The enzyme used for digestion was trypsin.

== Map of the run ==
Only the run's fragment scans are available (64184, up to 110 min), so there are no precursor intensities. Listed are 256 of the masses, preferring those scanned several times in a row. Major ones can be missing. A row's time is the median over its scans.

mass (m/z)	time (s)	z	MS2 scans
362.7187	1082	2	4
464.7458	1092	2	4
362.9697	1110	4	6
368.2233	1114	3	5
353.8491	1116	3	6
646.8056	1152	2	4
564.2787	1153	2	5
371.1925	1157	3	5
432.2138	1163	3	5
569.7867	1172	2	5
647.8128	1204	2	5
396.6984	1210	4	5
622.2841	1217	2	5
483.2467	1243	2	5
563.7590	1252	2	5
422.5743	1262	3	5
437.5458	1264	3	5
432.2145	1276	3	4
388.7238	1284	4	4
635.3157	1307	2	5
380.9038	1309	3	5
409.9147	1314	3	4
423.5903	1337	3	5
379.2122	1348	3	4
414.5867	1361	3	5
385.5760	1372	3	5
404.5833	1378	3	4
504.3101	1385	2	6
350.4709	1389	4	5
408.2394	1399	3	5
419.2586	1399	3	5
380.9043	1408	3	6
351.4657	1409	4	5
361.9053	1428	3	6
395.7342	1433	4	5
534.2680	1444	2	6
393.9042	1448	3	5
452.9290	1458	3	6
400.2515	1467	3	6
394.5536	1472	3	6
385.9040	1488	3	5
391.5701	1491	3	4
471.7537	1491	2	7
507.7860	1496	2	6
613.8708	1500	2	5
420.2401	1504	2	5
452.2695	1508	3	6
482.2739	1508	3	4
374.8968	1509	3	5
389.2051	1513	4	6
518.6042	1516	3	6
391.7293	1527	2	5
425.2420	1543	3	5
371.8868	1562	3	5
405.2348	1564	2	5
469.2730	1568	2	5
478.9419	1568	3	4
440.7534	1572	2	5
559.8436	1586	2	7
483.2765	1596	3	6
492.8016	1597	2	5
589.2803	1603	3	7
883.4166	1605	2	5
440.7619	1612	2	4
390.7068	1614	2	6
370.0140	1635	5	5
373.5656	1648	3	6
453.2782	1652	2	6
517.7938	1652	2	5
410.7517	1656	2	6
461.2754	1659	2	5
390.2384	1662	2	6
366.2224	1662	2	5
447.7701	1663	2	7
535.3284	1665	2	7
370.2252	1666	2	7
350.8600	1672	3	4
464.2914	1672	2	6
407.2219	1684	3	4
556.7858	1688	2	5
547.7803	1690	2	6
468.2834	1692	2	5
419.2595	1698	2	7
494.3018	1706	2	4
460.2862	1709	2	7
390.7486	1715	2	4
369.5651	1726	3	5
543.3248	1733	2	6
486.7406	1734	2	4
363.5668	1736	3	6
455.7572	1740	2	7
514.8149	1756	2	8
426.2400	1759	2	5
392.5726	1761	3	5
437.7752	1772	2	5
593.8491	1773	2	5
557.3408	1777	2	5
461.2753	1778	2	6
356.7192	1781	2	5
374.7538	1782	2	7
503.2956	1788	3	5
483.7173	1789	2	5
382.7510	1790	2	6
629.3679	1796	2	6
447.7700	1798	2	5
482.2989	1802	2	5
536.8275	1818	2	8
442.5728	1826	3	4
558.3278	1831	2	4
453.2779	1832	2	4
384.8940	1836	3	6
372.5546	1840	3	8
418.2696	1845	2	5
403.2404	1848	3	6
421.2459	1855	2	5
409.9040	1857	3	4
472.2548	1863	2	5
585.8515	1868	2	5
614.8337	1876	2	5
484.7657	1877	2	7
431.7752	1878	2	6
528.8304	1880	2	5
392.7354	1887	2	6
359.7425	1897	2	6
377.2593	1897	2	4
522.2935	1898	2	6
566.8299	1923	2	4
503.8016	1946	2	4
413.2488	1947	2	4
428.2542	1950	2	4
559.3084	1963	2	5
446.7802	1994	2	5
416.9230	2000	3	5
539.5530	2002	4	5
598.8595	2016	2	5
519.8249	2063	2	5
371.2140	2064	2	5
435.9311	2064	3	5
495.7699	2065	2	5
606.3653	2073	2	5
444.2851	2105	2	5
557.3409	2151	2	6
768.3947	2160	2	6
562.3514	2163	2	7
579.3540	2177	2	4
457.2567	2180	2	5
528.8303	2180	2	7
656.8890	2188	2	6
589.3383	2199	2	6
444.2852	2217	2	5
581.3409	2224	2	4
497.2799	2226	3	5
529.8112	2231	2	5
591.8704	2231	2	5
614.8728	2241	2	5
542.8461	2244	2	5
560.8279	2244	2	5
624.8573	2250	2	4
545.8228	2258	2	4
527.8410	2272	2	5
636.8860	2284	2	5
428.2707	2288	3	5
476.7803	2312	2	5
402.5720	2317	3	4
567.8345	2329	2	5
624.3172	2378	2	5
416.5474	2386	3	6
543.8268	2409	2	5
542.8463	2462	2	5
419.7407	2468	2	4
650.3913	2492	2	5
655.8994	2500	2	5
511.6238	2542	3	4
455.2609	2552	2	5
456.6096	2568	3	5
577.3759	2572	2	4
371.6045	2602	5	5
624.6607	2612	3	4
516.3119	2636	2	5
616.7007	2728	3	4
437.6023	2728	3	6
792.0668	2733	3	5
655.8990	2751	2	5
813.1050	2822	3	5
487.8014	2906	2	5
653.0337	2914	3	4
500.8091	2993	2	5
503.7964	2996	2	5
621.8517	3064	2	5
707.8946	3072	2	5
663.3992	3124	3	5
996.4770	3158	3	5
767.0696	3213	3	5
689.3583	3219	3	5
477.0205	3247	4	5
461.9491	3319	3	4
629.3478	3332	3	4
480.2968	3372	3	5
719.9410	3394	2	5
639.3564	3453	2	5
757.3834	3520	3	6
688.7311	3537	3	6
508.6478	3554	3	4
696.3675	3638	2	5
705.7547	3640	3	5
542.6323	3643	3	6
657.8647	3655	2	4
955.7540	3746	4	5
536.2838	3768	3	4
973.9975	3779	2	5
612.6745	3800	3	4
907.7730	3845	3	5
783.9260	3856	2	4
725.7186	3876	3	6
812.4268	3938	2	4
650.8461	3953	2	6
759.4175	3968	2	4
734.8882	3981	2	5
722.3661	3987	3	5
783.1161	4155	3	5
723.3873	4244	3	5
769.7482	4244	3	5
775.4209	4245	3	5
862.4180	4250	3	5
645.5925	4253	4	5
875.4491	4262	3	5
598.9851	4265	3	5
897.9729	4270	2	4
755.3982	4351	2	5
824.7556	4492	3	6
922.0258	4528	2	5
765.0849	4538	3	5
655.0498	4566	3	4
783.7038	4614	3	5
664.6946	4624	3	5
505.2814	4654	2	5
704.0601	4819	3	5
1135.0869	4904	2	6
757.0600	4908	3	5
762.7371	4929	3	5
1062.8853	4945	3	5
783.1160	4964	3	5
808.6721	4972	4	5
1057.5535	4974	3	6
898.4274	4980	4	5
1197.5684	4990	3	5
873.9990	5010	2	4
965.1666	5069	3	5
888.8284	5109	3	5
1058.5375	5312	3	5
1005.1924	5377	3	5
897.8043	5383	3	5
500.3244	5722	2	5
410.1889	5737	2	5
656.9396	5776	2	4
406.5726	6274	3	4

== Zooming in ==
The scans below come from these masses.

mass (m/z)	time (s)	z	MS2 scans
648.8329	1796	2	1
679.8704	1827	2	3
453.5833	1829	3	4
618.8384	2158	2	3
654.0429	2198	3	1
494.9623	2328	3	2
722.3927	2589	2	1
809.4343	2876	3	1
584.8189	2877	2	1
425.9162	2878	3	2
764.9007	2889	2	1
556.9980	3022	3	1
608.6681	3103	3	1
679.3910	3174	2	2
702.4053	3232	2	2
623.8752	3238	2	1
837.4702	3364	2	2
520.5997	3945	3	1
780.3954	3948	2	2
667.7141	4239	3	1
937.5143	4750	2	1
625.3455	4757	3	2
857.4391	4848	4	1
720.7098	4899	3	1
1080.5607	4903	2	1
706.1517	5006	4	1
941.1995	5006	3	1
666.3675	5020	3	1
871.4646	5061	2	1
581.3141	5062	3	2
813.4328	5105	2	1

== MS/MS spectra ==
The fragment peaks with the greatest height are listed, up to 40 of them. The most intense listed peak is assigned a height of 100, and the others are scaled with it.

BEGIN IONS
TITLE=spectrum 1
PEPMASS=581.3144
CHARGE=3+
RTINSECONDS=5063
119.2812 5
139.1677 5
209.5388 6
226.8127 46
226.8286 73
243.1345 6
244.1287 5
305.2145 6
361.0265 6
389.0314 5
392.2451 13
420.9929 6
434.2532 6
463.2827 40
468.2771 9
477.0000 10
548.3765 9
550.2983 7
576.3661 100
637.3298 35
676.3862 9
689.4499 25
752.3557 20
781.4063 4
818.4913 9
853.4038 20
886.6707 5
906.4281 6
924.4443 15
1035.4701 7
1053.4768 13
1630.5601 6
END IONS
Assignments:
550.2983  y4
637.3298  y5
752.3557  y6
853.4038  y7
924.4443  y8
1053.4768  y9
392.2451  b1
463.2827  b2
576.3661  b3
689.4499  b4
818.4913  b5
906.4281  y8-H2O
1035.4701  y9-H2O
548.3765  a3
243.1345  int(IE)
305.2145  cleaved tag
What it could be: {"(tmtpro)-SALIEATDSFRDL": 0.99}

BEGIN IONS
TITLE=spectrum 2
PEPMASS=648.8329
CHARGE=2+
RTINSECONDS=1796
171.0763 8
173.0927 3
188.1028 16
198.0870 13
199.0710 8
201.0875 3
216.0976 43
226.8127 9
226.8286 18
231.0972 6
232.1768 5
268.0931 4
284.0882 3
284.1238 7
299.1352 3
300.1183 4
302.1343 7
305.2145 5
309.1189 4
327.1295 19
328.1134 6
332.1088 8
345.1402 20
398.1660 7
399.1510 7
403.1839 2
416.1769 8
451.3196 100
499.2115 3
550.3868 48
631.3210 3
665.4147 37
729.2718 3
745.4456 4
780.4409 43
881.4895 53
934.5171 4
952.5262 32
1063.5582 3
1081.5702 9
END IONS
Assignments:
451.3196  y1
550.3868  y2
665.4147  y3
780.4409  y4
881.4895  y5
952.5262  y6
1081.5702  y7
216.0976  b2
345.1402  b3
416.1769  b4
934.5171  y6-H2O
1063.5582  y7-H2O
198.0870  b2-H2O
199.0710  b2-NH3
327.1295  b3-H2O
328.1134  b3-NH3
398.1660  b4-H2O
399.1510  b4-NH3
499.2115  b5-H2O
729.2718  b7-H2O
188.1028  a2
173.0927  int(AT)
201.0875  int(EA)
231.0972  int(TE)
284.1238  int(TEA-H2O)
302.1343  int(TEA)
332.1088  int(TDD)
403.1839  int(TEAT)
305.2145  cleaved tag
What it could be: {"NTEATDDVK(tmtpro)": 0.99}

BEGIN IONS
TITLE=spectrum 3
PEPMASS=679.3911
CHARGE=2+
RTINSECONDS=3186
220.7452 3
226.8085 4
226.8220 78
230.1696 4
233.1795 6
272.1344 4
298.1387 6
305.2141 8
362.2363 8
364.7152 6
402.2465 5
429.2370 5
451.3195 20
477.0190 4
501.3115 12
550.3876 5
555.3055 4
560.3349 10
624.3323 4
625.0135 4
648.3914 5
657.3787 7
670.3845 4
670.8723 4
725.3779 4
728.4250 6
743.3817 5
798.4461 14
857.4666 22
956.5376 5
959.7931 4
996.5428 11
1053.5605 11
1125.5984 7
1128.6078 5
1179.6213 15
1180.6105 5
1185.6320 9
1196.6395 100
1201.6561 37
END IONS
Assignments:
402.2465  y3
501.3115  y4
798.4461  y7
996.5428  y9
362.2363  b1
560.3349  b3
657.3787  b4
728.4250  b5
857.4666  b6
956.5376  b7
272.1344  y2-NH3
670.3845  precursor-H2O++
670.8723  precursor-NH3++
298.1387  int(PAE)
624.3323  int(PAEVLN)
305.2141  cleaved tag
What it could be: {"(tmtpro)-GPTPAEVLNR": 0.99}

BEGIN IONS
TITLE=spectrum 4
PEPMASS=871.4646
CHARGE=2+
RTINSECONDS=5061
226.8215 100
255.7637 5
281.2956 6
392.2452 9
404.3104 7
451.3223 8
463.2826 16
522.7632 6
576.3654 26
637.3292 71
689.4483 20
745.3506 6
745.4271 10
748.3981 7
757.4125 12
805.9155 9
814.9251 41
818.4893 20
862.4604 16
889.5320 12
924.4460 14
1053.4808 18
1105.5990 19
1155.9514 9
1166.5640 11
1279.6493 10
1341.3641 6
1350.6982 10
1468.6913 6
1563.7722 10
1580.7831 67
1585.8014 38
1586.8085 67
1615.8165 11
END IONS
Same neutral mass as scan 1, at another charge and at about the same time. The peaks in common include scan 1's b1, b2, b3, b4, b5, y5, y8 and y9.
Assignments:
637.3292  y5
924.4460  y8
1053.4808  y9
1166.5640  y10
1279.6493  y11
1350.6982  y12
392.2452  b1
463.2826  b2
576.3654  b3
689.4483  b4
818.4893  b5
889.5320  b6
1105.5990  b8
748.3981  b11++
805.9155  b12++
862.4604  precursor-H2O++
What it could be: {"(tmtpro)-SALIEATDSFRDL": 0.99}

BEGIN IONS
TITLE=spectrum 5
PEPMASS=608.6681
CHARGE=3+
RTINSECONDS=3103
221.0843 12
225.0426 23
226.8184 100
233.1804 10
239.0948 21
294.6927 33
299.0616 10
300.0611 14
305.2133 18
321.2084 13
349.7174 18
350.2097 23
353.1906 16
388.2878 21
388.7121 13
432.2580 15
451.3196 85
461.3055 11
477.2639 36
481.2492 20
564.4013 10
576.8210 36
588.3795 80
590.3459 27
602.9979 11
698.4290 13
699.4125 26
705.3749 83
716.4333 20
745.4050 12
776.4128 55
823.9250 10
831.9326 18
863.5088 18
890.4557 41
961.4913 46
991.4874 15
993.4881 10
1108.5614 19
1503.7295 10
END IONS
Assignments:
451.3196  y1
588.3795  y2
294.6927  y2++
716.4333  y3
863.5088  y4
432.2580  y4++
477.2639  b2
590.3459  b3
705.3749  b4
776.4128  b5
890.4557  b6
961.4913  b7
1108.5614  b8
698.4290  y3-H2O
699.4125  y3-NH3
350.2097  y3-NH3++
602.9979  precursor-NH3+++
305.2133  cleaved tag
What it could be: {"(tmtpro)-GDIDANAFQHK(tmtpro)": 0.99}

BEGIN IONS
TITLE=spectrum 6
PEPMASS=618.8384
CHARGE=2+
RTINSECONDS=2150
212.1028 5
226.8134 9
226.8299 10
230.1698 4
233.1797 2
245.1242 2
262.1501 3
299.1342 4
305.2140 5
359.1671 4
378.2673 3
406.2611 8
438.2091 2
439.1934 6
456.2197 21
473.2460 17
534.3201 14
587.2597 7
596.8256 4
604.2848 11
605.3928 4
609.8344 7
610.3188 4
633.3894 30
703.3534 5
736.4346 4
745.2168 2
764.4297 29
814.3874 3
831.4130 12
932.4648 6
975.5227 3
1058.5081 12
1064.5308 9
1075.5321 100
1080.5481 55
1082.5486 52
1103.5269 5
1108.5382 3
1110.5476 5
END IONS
Assignments:
262.1501  y2
473.2460  y4
604.2848  y5
703.3534  y6
831.4130  y7
406.2611  b1
534.3201  b2
633.3894  b3
764.4297  b4
975.5227  b6
245.1242  y2-NH3
359.1671  y3-NH3
456.2197  y4-NH3
587.2597  y5-NH3
814.3874  y7-NH3
378.2673  a1
605.3928  a3
736.4346  a4
609.8344  precursor-H2O++
610.3188  precursor-NH3++
299.1342  int(PNS)
305.2140  cleaved tag
What it could be: {"(tmtpro)-TQVMPNSR": 0.99}

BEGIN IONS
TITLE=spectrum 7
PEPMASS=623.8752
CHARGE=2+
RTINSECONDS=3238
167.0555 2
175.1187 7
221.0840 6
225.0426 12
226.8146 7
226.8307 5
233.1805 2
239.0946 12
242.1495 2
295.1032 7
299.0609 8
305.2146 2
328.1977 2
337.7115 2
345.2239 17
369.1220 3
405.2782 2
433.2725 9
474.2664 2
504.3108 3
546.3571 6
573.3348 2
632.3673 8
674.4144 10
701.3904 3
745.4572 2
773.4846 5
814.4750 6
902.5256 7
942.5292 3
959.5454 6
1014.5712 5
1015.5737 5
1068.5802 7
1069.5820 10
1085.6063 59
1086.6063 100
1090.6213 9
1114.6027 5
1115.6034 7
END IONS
Assignments:
175.1187  y1
345.2239  y3
474.2664  y4
573.3348  y5
701.3904  y6
814.4750  y7
433.2725  b1
546.3571  b2
674.4144  b3
773.4846  b4
902.5256  b5
959.5454  b6
328.1977  y3-NH3
942.5292  b6-NH3
405.2782  a1
305.2146  cleaved tag
What it could be: {"(tmtpro)-QIQVEGLR": 0.99}

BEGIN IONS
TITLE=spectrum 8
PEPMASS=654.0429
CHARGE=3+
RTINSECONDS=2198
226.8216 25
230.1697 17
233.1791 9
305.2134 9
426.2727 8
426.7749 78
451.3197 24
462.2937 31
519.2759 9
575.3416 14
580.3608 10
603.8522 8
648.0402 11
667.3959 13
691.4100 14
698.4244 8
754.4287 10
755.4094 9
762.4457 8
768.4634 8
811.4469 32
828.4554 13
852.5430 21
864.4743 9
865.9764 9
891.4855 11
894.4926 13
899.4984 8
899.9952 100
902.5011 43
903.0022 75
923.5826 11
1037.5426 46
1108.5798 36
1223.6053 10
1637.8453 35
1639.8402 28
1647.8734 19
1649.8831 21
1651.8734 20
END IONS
Assignments:
451.3197  y1
580.3608  y2
667.3959  y3
754.4287  y4
811.4469  y5
1037.5426  y7
519.2759  y7++
1108.5798  y8
1223.6053  y9
852.5430  b2
426.7749  b2++
923.5826  b3
462.2937  b3++
575.3416  b5++
603.8522  b6++
755.4094  b9++
648.0402  precursor-H2O+++
305.2134  cleaved tag
What it could be: {"(tmtpro)-K(tmtpro)DAPEGSSEK(tmtpro)": 0.99}

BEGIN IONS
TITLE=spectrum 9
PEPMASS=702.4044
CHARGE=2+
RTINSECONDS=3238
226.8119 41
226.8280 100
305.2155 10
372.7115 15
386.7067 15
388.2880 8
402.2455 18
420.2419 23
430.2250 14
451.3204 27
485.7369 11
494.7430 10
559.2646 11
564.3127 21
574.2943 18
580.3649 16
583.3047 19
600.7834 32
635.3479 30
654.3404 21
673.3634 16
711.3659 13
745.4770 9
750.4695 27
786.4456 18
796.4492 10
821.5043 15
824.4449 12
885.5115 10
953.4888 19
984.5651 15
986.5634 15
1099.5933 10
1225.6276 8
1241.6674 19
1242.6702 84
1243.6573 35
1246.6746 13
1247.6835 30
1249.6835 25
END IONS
Assignments:
451.3204  y1
580.3649  y2
750.4695  y4
821.5043  y5
984.5651  y6
420.2419  b1
583.3047  b2
654.3404  b3
711.3659  b4
824.4449  b5
953.4888  b6
402.2455  y5-H2O++
796.4492  a5
305.2155  cleaved tag
What it could be: {"(tmtpro)-DYAGLEK(tmtpro)": 0.99}

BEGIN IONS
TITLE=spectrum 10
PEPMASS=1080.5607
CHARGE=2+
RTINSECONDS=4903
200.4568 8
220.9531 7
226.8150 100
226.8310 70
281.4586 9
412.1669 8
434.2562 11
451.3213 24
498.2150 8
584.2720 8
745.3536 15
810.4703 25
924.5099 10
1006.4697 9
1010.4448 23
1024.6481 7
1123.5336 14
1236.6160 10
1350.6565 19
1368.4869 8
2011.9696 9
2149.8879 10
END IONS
Assignments:
451.3213  y1
810.4703  y4
924.5099  y5
434.2562  b1
1010.4448  b6
1123.5336  b7
1236.6160  b8
1350.6565  b9
What it could be: {"(tmtpro)-EEMNSDLLNPFDK(tmtpro)": 0.99}

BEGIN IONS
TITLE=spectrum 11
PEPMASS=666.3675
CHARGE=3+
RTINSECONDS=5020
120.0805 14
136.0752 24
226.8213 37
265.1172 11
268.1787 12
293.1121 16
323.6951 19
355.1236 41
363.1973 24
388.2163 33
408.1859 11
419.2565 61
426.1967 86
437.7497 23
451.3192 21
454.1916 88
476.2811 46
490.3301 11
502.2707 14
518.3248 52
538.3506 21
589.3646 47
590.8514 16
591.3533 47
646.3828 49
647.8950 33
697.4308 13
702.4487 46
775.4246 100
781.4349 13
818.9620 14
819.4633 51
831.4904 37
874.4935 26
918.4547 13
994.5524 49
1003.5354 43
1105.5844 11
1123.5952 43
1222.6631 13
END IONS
Assignments:
363.1973  y3
476.2811  y4
589.3646  y5
702.4487  y6
831.4904  y7
994.5524  y8
1123.5952  y9
1222.6631  y10
419.2565  b1
518.3248  b2
646.3828  b3
775.4246  b4
874.4935  b5
1003.5354  b6
1105.5844  y9-H2O
490.3301  a2
265.1172  int(EY-CO)
293.1121  int(EY)
136.0752  immonium Y
What it could be: {"(tmtpro)-NVQEVEYELLLTSR": 0.99}

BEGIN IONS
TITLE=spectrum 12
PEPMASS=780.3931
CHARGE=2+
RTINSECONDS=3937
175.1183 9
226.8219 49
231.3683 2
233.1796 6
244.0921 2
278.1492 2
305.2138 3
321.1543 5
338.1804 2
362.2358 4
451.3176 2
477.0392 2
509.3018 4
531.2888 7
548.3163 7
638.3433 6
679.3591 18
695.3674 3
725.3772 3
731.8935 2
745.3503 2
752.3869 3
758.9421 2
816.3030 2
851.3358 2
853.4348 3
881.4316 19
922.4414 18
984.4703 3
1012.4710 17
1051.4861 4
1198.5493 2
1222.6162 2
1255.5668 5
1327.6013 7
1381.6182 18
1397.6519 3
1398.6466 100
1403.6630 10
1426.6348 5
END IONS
Assignments:
175.1183  y1
338.1804  y2
548.3163  y4
679.3591  y5
922.4414  y8
1051.4861  y9
1198.5493  y10
362.2358  b1
509.3018  b2
638.3433  b3
695.3674  b4
752.3869  b5
881.4316  b6
1012.4710  b7
1222.6162  b9
321.1543  y2-NH3
531.2888  y4-NH3
853.4348  a6
984.4703  a7
244.0921  int(EGG)
305.2138  cleaved tag
What it could be: {"(tmtpro)-GFEGGQ(deam)MPLYR": 0.99}

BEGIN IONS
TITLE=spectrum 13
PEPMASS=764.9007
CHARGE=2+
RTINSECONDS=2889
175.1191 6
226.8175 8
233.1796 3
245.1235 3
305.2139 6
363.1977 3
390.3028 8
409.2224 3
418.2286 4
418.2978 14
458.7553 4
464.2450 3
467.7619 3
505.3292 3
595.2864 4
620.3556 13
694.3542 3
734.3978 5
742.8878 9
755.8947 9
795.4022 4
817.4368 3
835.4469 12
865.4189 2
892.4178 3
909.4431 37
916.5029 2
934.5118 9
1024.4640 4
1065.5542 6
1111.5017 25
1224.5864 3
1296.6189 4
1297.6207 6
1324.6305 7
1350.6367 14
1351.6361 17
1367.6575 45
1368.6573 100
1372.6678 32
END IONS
Assignments:
175.1191  y1
363.1977  y3
464.2450  y4
595.2864  y5
694.3542  y6
795.4022  y7
909.4431  y8
1024.4640  y9
1111.5017  y10
418.2978  b1
505.3292  b2
620.3556  b3
734.3978  b4
835.4469  b5
934.5118  b6
1065.5542  b7
245.1235  y2-NH3
892.4178  y8-NH3
817.4368  b5-H2O
916.5029  b6-H2O
390.3028  a1
755.8947  precursor-H2O++
305.2139  cleaved tag
What it could be: {"(tmtpro)-ISDNTVMTTSR": 0.99}

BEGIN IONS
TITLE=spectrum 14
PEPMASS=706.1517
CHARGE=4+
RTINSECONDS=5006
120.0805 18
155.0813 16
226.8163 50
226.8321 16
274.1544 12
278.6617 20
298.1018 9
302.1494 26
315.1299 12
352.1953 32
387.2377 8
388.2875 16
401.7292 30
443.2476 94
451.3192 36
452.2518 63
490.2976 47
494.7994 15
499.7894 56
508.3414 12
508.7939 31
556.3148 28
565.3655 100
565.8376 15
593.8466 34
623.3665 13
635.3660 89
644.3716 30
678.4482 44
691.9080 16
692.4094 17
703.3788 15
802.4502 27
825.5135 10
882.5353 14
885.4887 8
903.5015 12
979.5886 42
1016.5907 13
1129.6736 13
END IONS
Assignments:
451.3192  y1
565.3655  y2
678.4482  y3
825.5135  y4
882.5353  y5
979.5886  y6
490.2976  y6++
556.3148  b2
278.6617  b2++
703.3788  b3
352.1953  b3++
802.4502  b4
401.7292  b4++
903.5015  b5
452.2518  b5++
1016.5907  b6
508.7939  b6++
1129.6736  b7
593.8466  b8++
644.3716  b9++
885.4887  b5-H2O
443.2476  b5-H2O++
499.7894  b6-H2O++
635.3660  b9-H2O++
691.9080  b10-H2O++
155.0813  int(PG)
302.1494  int(PGF)
315.1299  int(QGE)
120.0805  immonium F
692.4094  b10-H2O++ 13C
What it could be: {"(tmtpro)-NHFVTILGTIQGEQPGFINK(tmtpro)": 0.99}

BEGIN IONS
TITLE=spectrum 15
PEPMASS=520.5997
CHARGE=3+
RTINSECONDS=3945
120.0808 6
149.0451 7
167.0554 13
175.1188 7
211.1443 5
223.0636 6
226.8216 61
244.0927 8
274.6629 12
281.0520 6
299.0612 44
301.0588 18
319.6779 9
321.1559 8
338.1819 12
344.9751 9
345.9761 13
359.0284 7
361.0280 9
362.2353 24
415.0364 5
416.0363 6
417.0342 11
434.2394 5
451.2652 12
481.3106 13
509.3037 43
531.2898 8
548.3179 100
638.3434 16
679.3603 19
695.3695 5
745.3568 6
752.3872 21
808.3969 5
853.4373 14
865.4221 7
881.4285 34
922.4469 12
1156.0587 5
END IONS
Same neutral mass as scan 12, at another charge and at about the same time. Recurring here: that scan's b4, b5, b6, y1, y2, y4, y5 and y8.
Assignments:
175.1188  y1
338.1819  y2
451.2652  y3
548.3179  y4
274.6629  y4++
679.3603  y5
808.3969  y6
865.4221  y7
922.4469  y8
362.2353  b1
509.3037  b2
638.3434  b3
695.3695  b4
752.3872  b5
881.4285  b6
321.1559  y2-NH3
434.2394  y3-NH3
531.2898  y4-NH3
481.3106  a2
853.4373  a6
211.1443  int(PL)
244.0927  int(EGG)
120.0808  immonium F
What it could be: {"(tmtpro)-GFEGGQ(deam)MPLYR": 0.99}

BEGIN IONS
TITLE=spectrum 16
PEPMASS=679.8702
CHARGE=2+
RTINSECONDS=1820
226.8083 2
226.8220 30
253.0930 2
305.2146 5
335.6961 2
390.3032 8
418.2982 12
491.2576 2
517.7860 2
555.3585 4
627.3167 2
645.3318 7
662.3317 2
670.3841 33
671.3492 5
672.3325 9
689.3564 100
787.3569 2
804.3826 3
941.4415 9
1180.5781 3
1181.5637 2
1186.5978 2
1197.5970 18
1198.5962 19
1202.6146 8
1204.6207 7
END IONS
Assignments:
491.2576  y4
689.3564  y6
804.3826  y7
941.4415  y8
418.2982  b1
555.3585  b2
670.3841  b3
672.3325  y6-NH3
787.3569  y7-NH3
390.3032  a1
253.0930  int(HD)
305.2146  cleaved tag
What it could be: {"(tmtpro)-IHDPTTTNR": 0.99}

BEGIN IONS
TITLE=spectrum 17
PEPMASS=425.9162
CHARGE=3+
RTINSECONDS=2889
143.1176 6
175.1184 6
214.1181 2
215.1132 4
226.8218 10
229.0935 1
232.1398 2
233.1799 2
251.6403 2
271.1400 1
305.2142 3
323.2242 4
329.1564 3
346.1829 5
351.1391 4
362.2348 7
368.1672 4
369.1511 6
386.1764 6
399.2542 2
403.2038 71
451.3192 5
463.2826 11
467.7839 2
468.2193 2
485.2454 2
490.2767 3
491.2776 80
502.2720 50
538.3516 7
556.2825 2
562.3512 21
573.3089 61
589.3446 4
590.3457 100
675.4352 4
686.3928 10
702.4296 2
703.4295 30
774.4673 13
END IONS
Assignments:
175.1184  y1
232.1398  y2
346.1829  y3
403.2038  y4
502.2720  y5
251.6403  y5++
573.3089  y6
686.3928  y7
362.2348  b1
491.2776  b2
590.3457  b3
703.4295  b4
774.4673  b5
215.1132  y2-NH3
329.1564  y3-NH3
386.1764  y4-NH3
485.2454  y5-NH3
556.2825  y6-NH3
463.2826  a2
562.3512  a3
675.4352  a4
229.0935  int(GNG)
271.1400  int(VGN)
305.2142  cleaved tag
What it could be: {"(tmtpro)-GEVLAVGNGR": 0.99}

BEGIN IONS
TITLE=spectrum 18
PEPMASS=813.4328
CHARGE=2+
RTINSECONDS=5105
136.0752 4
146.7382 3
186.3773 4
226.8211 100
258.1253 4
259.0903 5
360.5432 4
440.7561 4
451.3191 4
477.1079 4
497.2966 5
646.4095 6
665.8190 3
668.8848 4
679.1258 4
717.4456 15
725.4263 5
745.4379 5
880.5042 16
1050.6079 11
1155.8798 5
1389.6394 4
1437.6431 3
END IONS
Assignments:
646.4095  b3
717.4456  b4
880.5042  b5
1050.6079  b7
136.0752  immonium Y
What it could be: {"(tmtpro)-VIEAYLGVEEAE": 0.85}

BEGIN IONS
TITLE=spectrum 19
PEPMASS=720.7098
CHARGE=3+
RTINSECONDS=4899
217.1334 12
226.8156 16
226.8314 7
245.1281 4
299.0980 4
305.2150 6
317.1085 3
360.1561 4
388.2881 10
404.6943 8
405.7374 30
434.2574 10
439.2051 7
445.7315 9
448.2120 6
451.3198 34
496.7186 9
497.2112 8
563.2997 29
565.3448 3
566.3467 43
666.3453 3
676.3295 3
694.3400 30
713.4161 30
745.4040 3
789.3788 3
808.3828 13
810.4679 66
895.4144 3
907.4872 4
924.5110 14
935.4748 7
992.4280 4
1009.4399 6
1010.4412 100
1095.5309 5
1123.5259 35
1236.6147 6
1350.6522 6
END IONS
Same neutral mass as scan 10, in a different charge state and at about the same time. Shared peaks include that scan's b1, b6, b7, b8, b9, y1, y4 and y5.
Assignments:
451.3198  y1
566.3467  y2
713.4161  y3
810.4679  y4
405.7374  y4++
924.5110  y5
434.2574  b1
563.2997  b2
694.3400  b3
808.3828  b4
895.4144  b5
1010.4412  b6
1123.5259  b7
1236.6147  b8
1350.6522  b9
907.4872  y5-NH3
676.3295  b3-H2O
992.4280  b6-H2O
666.3453  a3
1095.5309  a7
217.1334  int(PF-CO)
245.1281  int(PF)
299.0980  int(NSD-H2O)
317.1085  int(NSD)
360.1561  int(PFD)
305.2150  cleaved tag
What it could be: {"(tmtpro)-EEMNSDLLNPFDK(tmtpro)": 0.99}

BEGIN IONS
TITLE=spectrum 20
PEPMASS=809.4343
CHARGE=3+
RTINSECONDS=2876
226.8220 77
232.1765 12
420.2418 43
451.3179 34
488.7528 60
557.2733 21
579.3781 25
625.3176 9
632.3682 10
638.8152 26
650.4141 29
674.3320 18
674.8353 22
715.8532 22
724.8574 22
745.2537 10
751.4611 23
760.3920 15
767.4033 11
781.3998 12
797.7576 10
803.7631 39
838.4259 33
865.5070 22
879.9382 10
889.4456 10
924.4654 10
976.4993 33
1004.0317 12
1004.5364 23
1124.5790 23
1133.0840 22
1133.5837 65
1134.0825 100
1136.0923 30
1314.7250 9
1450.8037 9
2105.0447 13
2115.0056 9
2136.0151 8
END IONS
Assignments:
451.3179  y1
579.3781  y2
650.4141  y3
751.4611  y4
865.5070  y5
1450.8037  y10
1004.0317  y15++
420.2418  b1
976.4993  b6
488.7528  b6++
638.8152  b8++
674.3320  b9++
724.8574  b10++
781.3998  b11++
838.4259  b12++
924.4654  b14++
715.8532  b10-H2O++
879.9382  b13-H2O++
803.7631  precursor-NH3+++
674.8353  b9++ 13C
1004.5364  y15++ 13C
What it could be: {"(tmtpro)-DLRDGDHYATLNTAQK(tmtpro)": 0.99}

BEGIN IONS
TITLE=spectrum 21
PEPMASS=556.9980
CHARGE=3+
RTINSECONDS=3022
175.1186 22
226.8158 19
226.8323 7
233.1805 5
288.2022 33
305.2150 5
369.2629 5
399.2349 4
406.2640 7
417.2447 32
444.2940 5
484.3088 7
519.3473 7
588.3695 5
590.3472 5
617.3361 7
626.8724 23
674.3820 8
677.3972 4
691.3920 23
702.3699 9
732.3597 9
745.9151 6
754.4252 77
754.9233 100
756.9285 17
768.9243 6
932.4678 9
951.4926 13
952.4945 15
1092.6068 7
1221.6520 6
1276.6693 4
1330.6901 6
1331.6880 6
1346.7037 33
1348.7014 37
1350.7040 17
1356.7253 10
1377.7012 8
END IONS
Assignments:
175.1186  y1
288.2022  y2
417.2447  y3
702.3699  y6
932.4678  y8
369.2629  b1++
484.3088  b3++
626.8724  b6++
691.3920  b7++
399.2349  y3-H2O
305.2150  cleaved tag
What it could be: {"(tmtpro)-K(tmtpro)TELGDELR": 0.99}

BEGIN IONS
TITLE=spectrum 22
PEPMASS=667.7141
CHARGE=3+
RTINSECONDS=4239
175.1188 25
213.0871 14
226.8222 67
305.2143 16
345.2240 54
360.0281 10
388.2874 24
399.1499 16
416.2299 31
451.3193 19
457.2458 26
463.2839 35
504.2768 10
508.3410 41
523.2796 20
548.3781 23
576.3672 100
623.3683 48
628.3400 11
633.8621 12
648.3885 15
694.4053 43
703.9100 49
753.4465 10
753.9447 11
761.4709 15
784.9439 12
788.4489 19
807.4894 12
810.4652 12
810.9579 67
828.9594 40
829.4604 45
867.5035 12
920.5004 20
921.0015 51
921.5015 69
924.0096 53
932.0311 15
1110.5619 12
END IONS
Assignments:
175.1188  y1
345.2240  y3
628.3400  y6
457.2458  y8++
648.3885  b3
761.4709  b4
828.9594  b12++
1110.5619  y10-NH3
305.2143  cleaved tag
829.4604  b12++ 13C
What it could be: {"(tmtpro)-EITLIVDREAPDVAR": 0.90}

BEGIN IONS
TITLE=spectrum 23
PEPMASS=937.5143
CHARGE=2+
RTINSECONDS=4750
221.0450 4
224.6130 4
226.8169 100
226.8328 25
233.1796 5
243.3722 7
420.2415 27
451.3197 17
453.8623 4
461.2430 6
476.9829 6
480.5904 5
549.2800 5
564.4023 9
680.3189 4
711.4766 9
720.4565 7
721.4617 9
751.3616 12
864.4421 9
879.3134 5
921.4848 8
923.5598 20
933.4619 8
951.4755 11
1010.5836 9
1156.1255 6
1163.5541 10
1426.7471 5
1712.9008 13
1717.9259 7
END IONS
Assignments:
451.3197  y1
564.4023  y2
711.4766  y3
923.5598  y5
1010.5836  y6
420.2415  b1
549.2800  b2
680.3189  b3
751.3616  b4
864.4421  b5
951.4755  b6
1163.5541  b8
933.4619  b6-H2O
What it could be: {"(tmtpro)-N(deam)EMALSPDFIK(tmtpro)": 0.99}

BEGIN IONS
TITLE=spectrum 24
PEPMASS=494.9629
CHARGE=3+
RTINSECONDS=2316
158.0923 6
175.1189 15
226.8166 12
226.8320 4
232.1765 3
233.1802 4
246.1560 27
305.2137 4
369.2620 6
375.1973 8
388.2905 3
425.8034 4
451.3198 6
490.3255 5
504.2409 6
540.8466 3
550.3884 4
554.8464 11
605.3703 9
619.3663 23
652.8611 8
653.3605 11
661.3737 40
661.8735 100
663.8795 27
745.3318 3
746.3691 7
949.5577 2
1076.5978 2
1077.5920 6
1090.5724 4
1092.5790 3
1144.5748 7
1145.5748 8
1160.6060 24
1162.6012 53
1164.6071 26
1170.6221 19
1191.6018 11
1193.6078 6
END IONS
Assignments:
175.1189  y1
246.1560  y2
375.1973  y3
504.2409  y4
746.3691  y6
369.2620  b1++
425.8034  b2++
490.3255  b3++
554.8464  b4++
619.3663  b5++
158.0923  y1-NH3
305.2137  cleaved tag
What it could be: {"(tmtpro)-K(tmtpro)LEEEAR": 0.99}

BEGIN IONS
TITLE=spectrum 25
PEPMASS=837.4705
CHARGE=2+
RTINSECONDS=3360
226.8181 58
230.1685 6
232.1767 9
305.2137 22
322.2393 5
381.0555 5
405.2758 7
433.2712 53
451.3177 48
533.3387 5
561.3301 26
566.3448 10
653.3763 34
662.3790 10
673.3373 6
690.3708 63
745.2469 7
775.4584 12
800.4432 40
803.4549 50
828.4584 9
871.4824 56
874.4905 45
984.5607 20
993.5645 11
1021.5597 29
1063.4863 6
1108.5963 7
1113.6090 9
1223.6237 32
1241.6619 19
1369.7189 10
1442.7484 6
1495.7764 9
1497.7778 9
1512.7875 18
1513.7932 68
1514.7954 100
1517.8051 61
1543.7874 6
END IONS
Assignments:
451.3177  y1
566.3448  y2
653.3763  y3
800.4432  y4
871.4824  y5
984.5607  y6
1113.6090  y7
1241.6619  y8
433.2712  b1
561.3301  b2
690.3708  b3
803.4549  b4
874.4905  b5
1021.5597  b6
1108.5963  b7
1223.6237  b8
405.2758  a1
533.3387  a2
662.3790  a3
775.4584  a4
993.5645  a6
828.4584  precursor-H2O++
305.2137  cleaved tag
What it could be: {"(tmtpro)-QQEIAFSDK(tmtpro)": 0.99}

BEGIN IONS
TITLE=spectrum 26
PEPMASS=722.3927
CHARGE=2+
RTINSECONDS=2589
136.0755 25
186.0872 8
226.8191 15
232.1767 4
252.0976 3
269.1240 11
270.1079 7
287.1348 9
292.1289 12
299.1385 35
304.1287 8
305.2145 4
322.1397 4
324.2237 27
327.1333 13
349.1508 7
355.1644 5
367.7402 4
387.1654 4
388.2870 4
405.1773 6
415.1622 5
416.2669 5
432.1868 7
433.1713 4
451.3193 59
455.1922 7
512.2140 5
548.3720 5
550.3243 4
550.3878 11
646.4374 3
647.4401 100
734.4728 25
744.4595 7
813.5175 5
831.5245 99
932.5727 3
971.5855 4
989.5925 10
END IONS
Assignments:
451.3193  y1
550.3878  y2
647.4401  y3
734.4728  y4
831.5245  y5
416.2669  y5++
932.5727  y6
989.5925  y7
327.1333  b2
455.1922  b3
512.2140  b4
813.5175  y5-H2O
971.5855  y7-H2O
550.3243  y8-H2O++
299.1385  a2
186.0872  int(QG)
269.1240  int(QGT-H2O)
287.1348  int(QGT)
292.1289  int(YQ)
349.1508  int(YQG)
136.0755  immonium Y
305.2145  cleaved tag
What it could be: {"YYQGTPSPVK(tmtpro)": 0.99}

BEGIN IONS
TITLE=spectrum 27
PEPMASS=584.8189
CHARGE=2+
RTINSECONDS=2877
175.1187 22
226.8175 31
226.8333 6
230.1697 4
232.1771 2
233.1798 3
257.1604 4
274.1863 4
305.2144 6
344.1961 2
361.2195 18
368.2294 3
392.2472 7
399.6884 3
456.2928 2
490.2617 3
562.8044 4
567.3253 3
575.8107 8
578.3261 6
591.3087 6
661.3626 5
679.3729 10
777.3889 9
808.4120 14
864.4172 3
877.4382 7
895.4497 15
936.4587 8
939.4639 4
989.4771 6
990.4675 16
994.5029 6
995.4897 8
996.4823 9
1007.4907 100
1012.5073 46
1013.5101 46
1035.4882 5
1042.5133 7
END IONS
Assignments:
175.1187  y1
274.1863  y2
361.2195  y3
490.2617  y4
591.3087  y5
777.3889  y6
392.2472  b1
578.3261  b2
679.3729  b3
808.4120  b4
895.4497  b5
257.1604  y2-NH3
344.1961  y3-NH3
661.3626  b3-H2O
877.4382  b5-H2O
575.8107  precursor-H2O++
305.2144  cleaved tag
What it could be: {"(tmtpro)-SWTESVR": 0.99}

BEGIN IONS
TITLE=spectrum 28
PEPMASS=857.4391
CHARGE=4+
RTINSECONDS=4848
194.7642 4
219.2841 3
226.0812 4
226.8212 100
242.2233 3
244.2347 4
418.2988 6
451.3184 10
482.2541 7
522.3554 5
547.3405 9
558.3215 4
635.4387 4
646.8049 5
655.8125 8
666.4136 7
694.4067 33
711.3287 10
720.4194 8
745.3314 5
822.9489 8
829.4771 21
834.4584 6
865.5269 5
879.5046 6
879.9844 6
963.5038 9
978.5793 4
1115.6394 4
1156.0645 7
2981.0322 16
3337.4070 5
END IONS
Assignments:
451.3184  y1
522.3554  y2
635.4387  y3
879.5046  y5
978.5793  y6
1115.6394  y7
558.3215  y7++
822.9489  y13++
720.4194  b4
834.4584  b5
963.5038  b6
What it could be: {"(tmtpro)-VNTTNEMDTEMVISGGVTQHVEDLAK(tmtpro)": 0.90}

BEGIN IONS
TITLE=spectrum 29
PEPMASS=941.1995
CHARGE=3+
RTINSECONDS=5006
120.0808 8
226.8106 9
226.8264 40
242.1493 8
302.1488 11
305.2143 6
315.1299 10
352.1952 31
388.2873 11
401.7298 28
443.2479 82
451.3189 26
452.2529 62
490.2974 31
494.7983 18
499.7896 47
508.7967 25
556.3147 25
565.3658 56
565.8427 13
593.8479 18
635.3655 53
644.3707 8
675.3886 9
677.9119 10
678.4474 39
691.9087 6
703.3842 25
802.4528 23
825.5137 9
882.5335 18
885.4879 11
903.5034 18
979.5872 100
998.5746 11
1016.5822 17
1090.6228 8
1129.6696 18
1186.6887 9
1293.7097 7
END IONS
Same neutral mass as scan 14, at another charge and at about the same time. Recurring here: that scan's b9++, y1, y2, y3, y4, y5, y6 and y6++.
Assignments:
451.3189  y1
565.3658  y2
678.4474  y3
825.5137  y4
882.5335  y5
979.5872  y6
490.2974  y6++
1293.7097  y9
556.3147  b2
703.3842  b3
352.1952  b3++
802.4528  b4
401.7298  b4++
903.5034  b5
452.2529  b5++
1016.5822  b6
508.7967  b6++
1129.6696  b7
1186.6887  b8
593.8479  b8++
644.3707  b9++
1090.6228  y7-NH3
885.4879  b5-H2O
443.2479  b5-H2O++
998.5746  b6-H2O
499.7896  b6-H2O++
635.3655  b9-H2O++
691.9087  b10-H2O++
675.3886  a3
242.1493  int(IQ)
302.1488  int(PGF)
315.1299  int(QGE)
120.0808  immonium F
305.2143  cleaved tag
What it could be: {"(tmtpro)-NHFVTILGTIQGEQPGFINK(tmtpro)": 0.99}

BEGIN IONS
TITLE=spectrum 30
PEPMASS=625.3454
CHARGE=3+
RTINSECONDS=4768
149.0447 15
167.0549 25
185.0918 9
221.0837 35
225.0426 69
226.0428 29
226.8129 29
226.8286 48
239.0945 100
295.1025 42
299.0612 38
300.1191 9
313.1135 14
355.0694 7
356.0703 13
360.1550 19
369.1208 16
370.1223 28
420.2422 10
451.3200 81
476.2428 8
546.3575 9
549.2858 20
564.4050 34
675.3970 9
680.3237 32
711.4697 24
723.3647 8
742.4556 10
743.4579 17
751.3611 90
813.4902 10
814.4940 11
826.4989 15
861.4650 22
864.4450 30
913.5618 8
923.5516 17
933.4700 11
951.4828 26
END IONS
The same neutral mass as scan 23, at another charge and at about the same time. Shared peaks include that scan's b3, b4, b5, b6, y1, y2, y3 and y5.
Assignments:
451.3200  y1
564.4050  y2
711.4697  y3
826.4989  y4
923.5516  y5
420.2422  b1
549.2858  b2
680.3237  b3
751.3611  b4
864.4450  b5
951.4828  b6
933.4700  b6-H2O
723.3647  a4
300.1191  int(SPD)
360.1550  int(PDF)
What it could be: {"(tmtpro)-N(deam)EMALSPDFIK(tmtpro)": 0.99}

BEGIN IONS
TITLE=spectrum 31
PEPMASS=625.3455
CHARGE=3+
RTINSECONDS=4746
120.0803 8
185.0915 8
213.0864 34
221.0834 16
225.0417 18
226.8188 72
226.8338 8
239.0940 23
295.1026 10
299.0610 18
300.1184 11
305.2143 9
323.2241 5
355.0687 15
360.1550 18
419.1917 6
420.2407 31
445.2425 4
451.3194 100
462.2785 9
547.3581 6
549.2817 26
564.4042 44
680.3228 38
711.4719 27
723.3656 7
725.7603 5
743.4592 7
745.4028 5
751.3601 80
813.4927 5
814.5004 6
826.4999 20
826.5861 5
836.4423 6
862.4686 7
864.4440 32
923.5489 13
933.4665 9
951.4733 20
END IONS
Same precursor as scan 30 and at about the same time. Shared peaks include scan 30's b4, b5, b6, y1, y2, y3, y4 and y5.
Assignments:
451.3194  y1
564.4042  y2
711.4719  y3
826.4999  y4
923.5489  y5
462.2785  y5++
420.2407  b1
549.2817  b2
680.3228  b3
751.3601  b4
864.4440  b5
951.4733  b6
933.4665  b6-H2O
723.3656  a4
185.0915  int(SP)
213.0864  int(PD)
300.1184  int(SPD)
360.1550  int(PDF)
120.0803  immonium F
305.2143  cleaved tag
What it could be: {"(tmtpro)-N(deam)EMALSPDFIK(tmtpro)": 0.99}

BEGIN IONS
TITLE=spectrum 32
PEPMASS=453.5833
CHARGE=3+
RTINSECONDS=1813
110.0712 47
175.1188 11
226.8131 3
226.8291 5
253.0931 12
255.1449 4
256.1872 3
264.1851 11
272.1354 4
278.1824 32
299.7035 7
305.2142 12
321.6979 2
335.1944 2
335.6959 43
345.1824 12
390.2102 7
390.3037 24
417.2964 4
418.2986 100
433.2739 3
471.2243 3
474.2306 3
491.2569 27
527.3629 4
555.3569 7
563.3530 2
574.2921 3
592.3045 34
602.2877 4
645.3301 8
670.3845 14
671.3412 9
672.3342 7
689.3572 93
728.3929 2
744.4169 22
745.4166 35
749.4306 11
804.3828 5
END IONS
Same neutral mass as scan 16, at another charge and at about the same time. Recurring here: scan 16's b1, b2, b3, y4, y6 and y7.
Assignments:
175.1188  y1
390.2102  y3
491.2569  y4
592.3045  y5
689.3572  y6
345.1824  y6++
804.3828  y7
471.2243  y8++
418.2986  b1
555.3569  b2
278.1824  b2++
670.3845  b3
335.6959  b3++
272.1354  y2-NH3
474.2306  y4-NH3
574.2921  y5-H2O
671.3412  y6-H2O
672.3342  y6-NH3
749.4306  b4-H2O
390.3037  a1
527.3629  a2
253.0931  int(HD)
110.0712  immonium H
305.2142  cleaved tag
What it could be: {"(tmtpro)-IHDPTTTNR": 0.99}

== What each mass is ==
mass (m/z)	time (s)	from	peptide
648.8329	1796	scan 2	NTEATDDVK(tmtpro)
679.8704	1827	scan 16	(tmtpro)-IHDPTTTNR
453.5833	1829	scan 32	(tmtpro)-IHDPTTTNR
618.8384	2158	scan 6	(tmtpro)-TQVMPNSR
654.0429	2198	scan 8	(tmtpro)-K(tmtpro)DAPEGSSEK(tmtpro)
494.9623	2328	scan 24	(tmtpro)-K(tmtpro)LEEEAR
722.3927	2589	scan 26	YYQGTPSPVK(tmtpro)
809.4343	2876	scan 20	(tmtpro)-DLRDGDHYATLNTAQK(tmtpro)
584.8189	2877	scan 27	(tmtpro)-SWTESVR
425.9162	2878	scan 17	(tmtpro)-GEVLAVGNGR
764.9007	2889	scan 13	(tmtpro)-ISDNTVMTTSR
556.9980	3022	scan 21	(tmtpro)-K(tmtpro)TELGDELR
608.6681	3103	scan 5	(tmtpro)-GDIDANAFQHK(tmtpro)
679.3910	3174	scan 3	(tmtpro)-GPTPAEVLNR
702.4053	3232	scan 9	(tmtpro)-DYAGLEK(tmtpro)
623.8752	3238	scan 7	(tmtpro)-QIQVEGLR
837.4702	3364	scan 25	(tmtpro)-QQEIAFSDK(tmtpro)
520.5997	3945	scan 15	(tmtpro)-GFEGGQ(deam)MPLYR
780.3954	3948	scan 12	(tmtpro)-GFEGGQ(deam)MPLYR
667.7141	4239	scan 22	(tmtpro)-EITLIVDREAPDVAR
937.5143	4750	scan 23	(tmtpro)-N(deam)EMALSPDFIK(tmtpro)
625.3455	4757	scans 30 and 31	(tmtpro)-N(deam)EMALSPDFIK(tmtpro)
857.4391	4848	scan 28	(tmtpro)-VNTTNEMDTEMVISGGVTQHVEDLAK(tmtpro)
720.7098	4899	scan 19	(tmtpro)-EEMNSDLLNPFDK(tmtpro)
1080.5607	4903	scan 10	(tmtpro)-EEMNSDLLNPFDK(tmtpro)
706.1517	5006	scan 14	(tmtpro)-NHFVTILGTIQGEQPGFINK(tmtpro)
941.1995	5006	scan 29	(tmtpro)-NHFVTILGTIQGEQPGFINK(tmtpro)
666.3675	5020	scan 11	(tmtpro)-NVQEVEYELLLTSR
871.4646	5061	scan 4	(tmtpro)-SALIEATDSFRDL
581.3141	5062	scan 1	(tmtpro)-SALIEATDSFRDL
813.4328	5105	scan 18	(tmtpro)-VIEAYLGVEEAE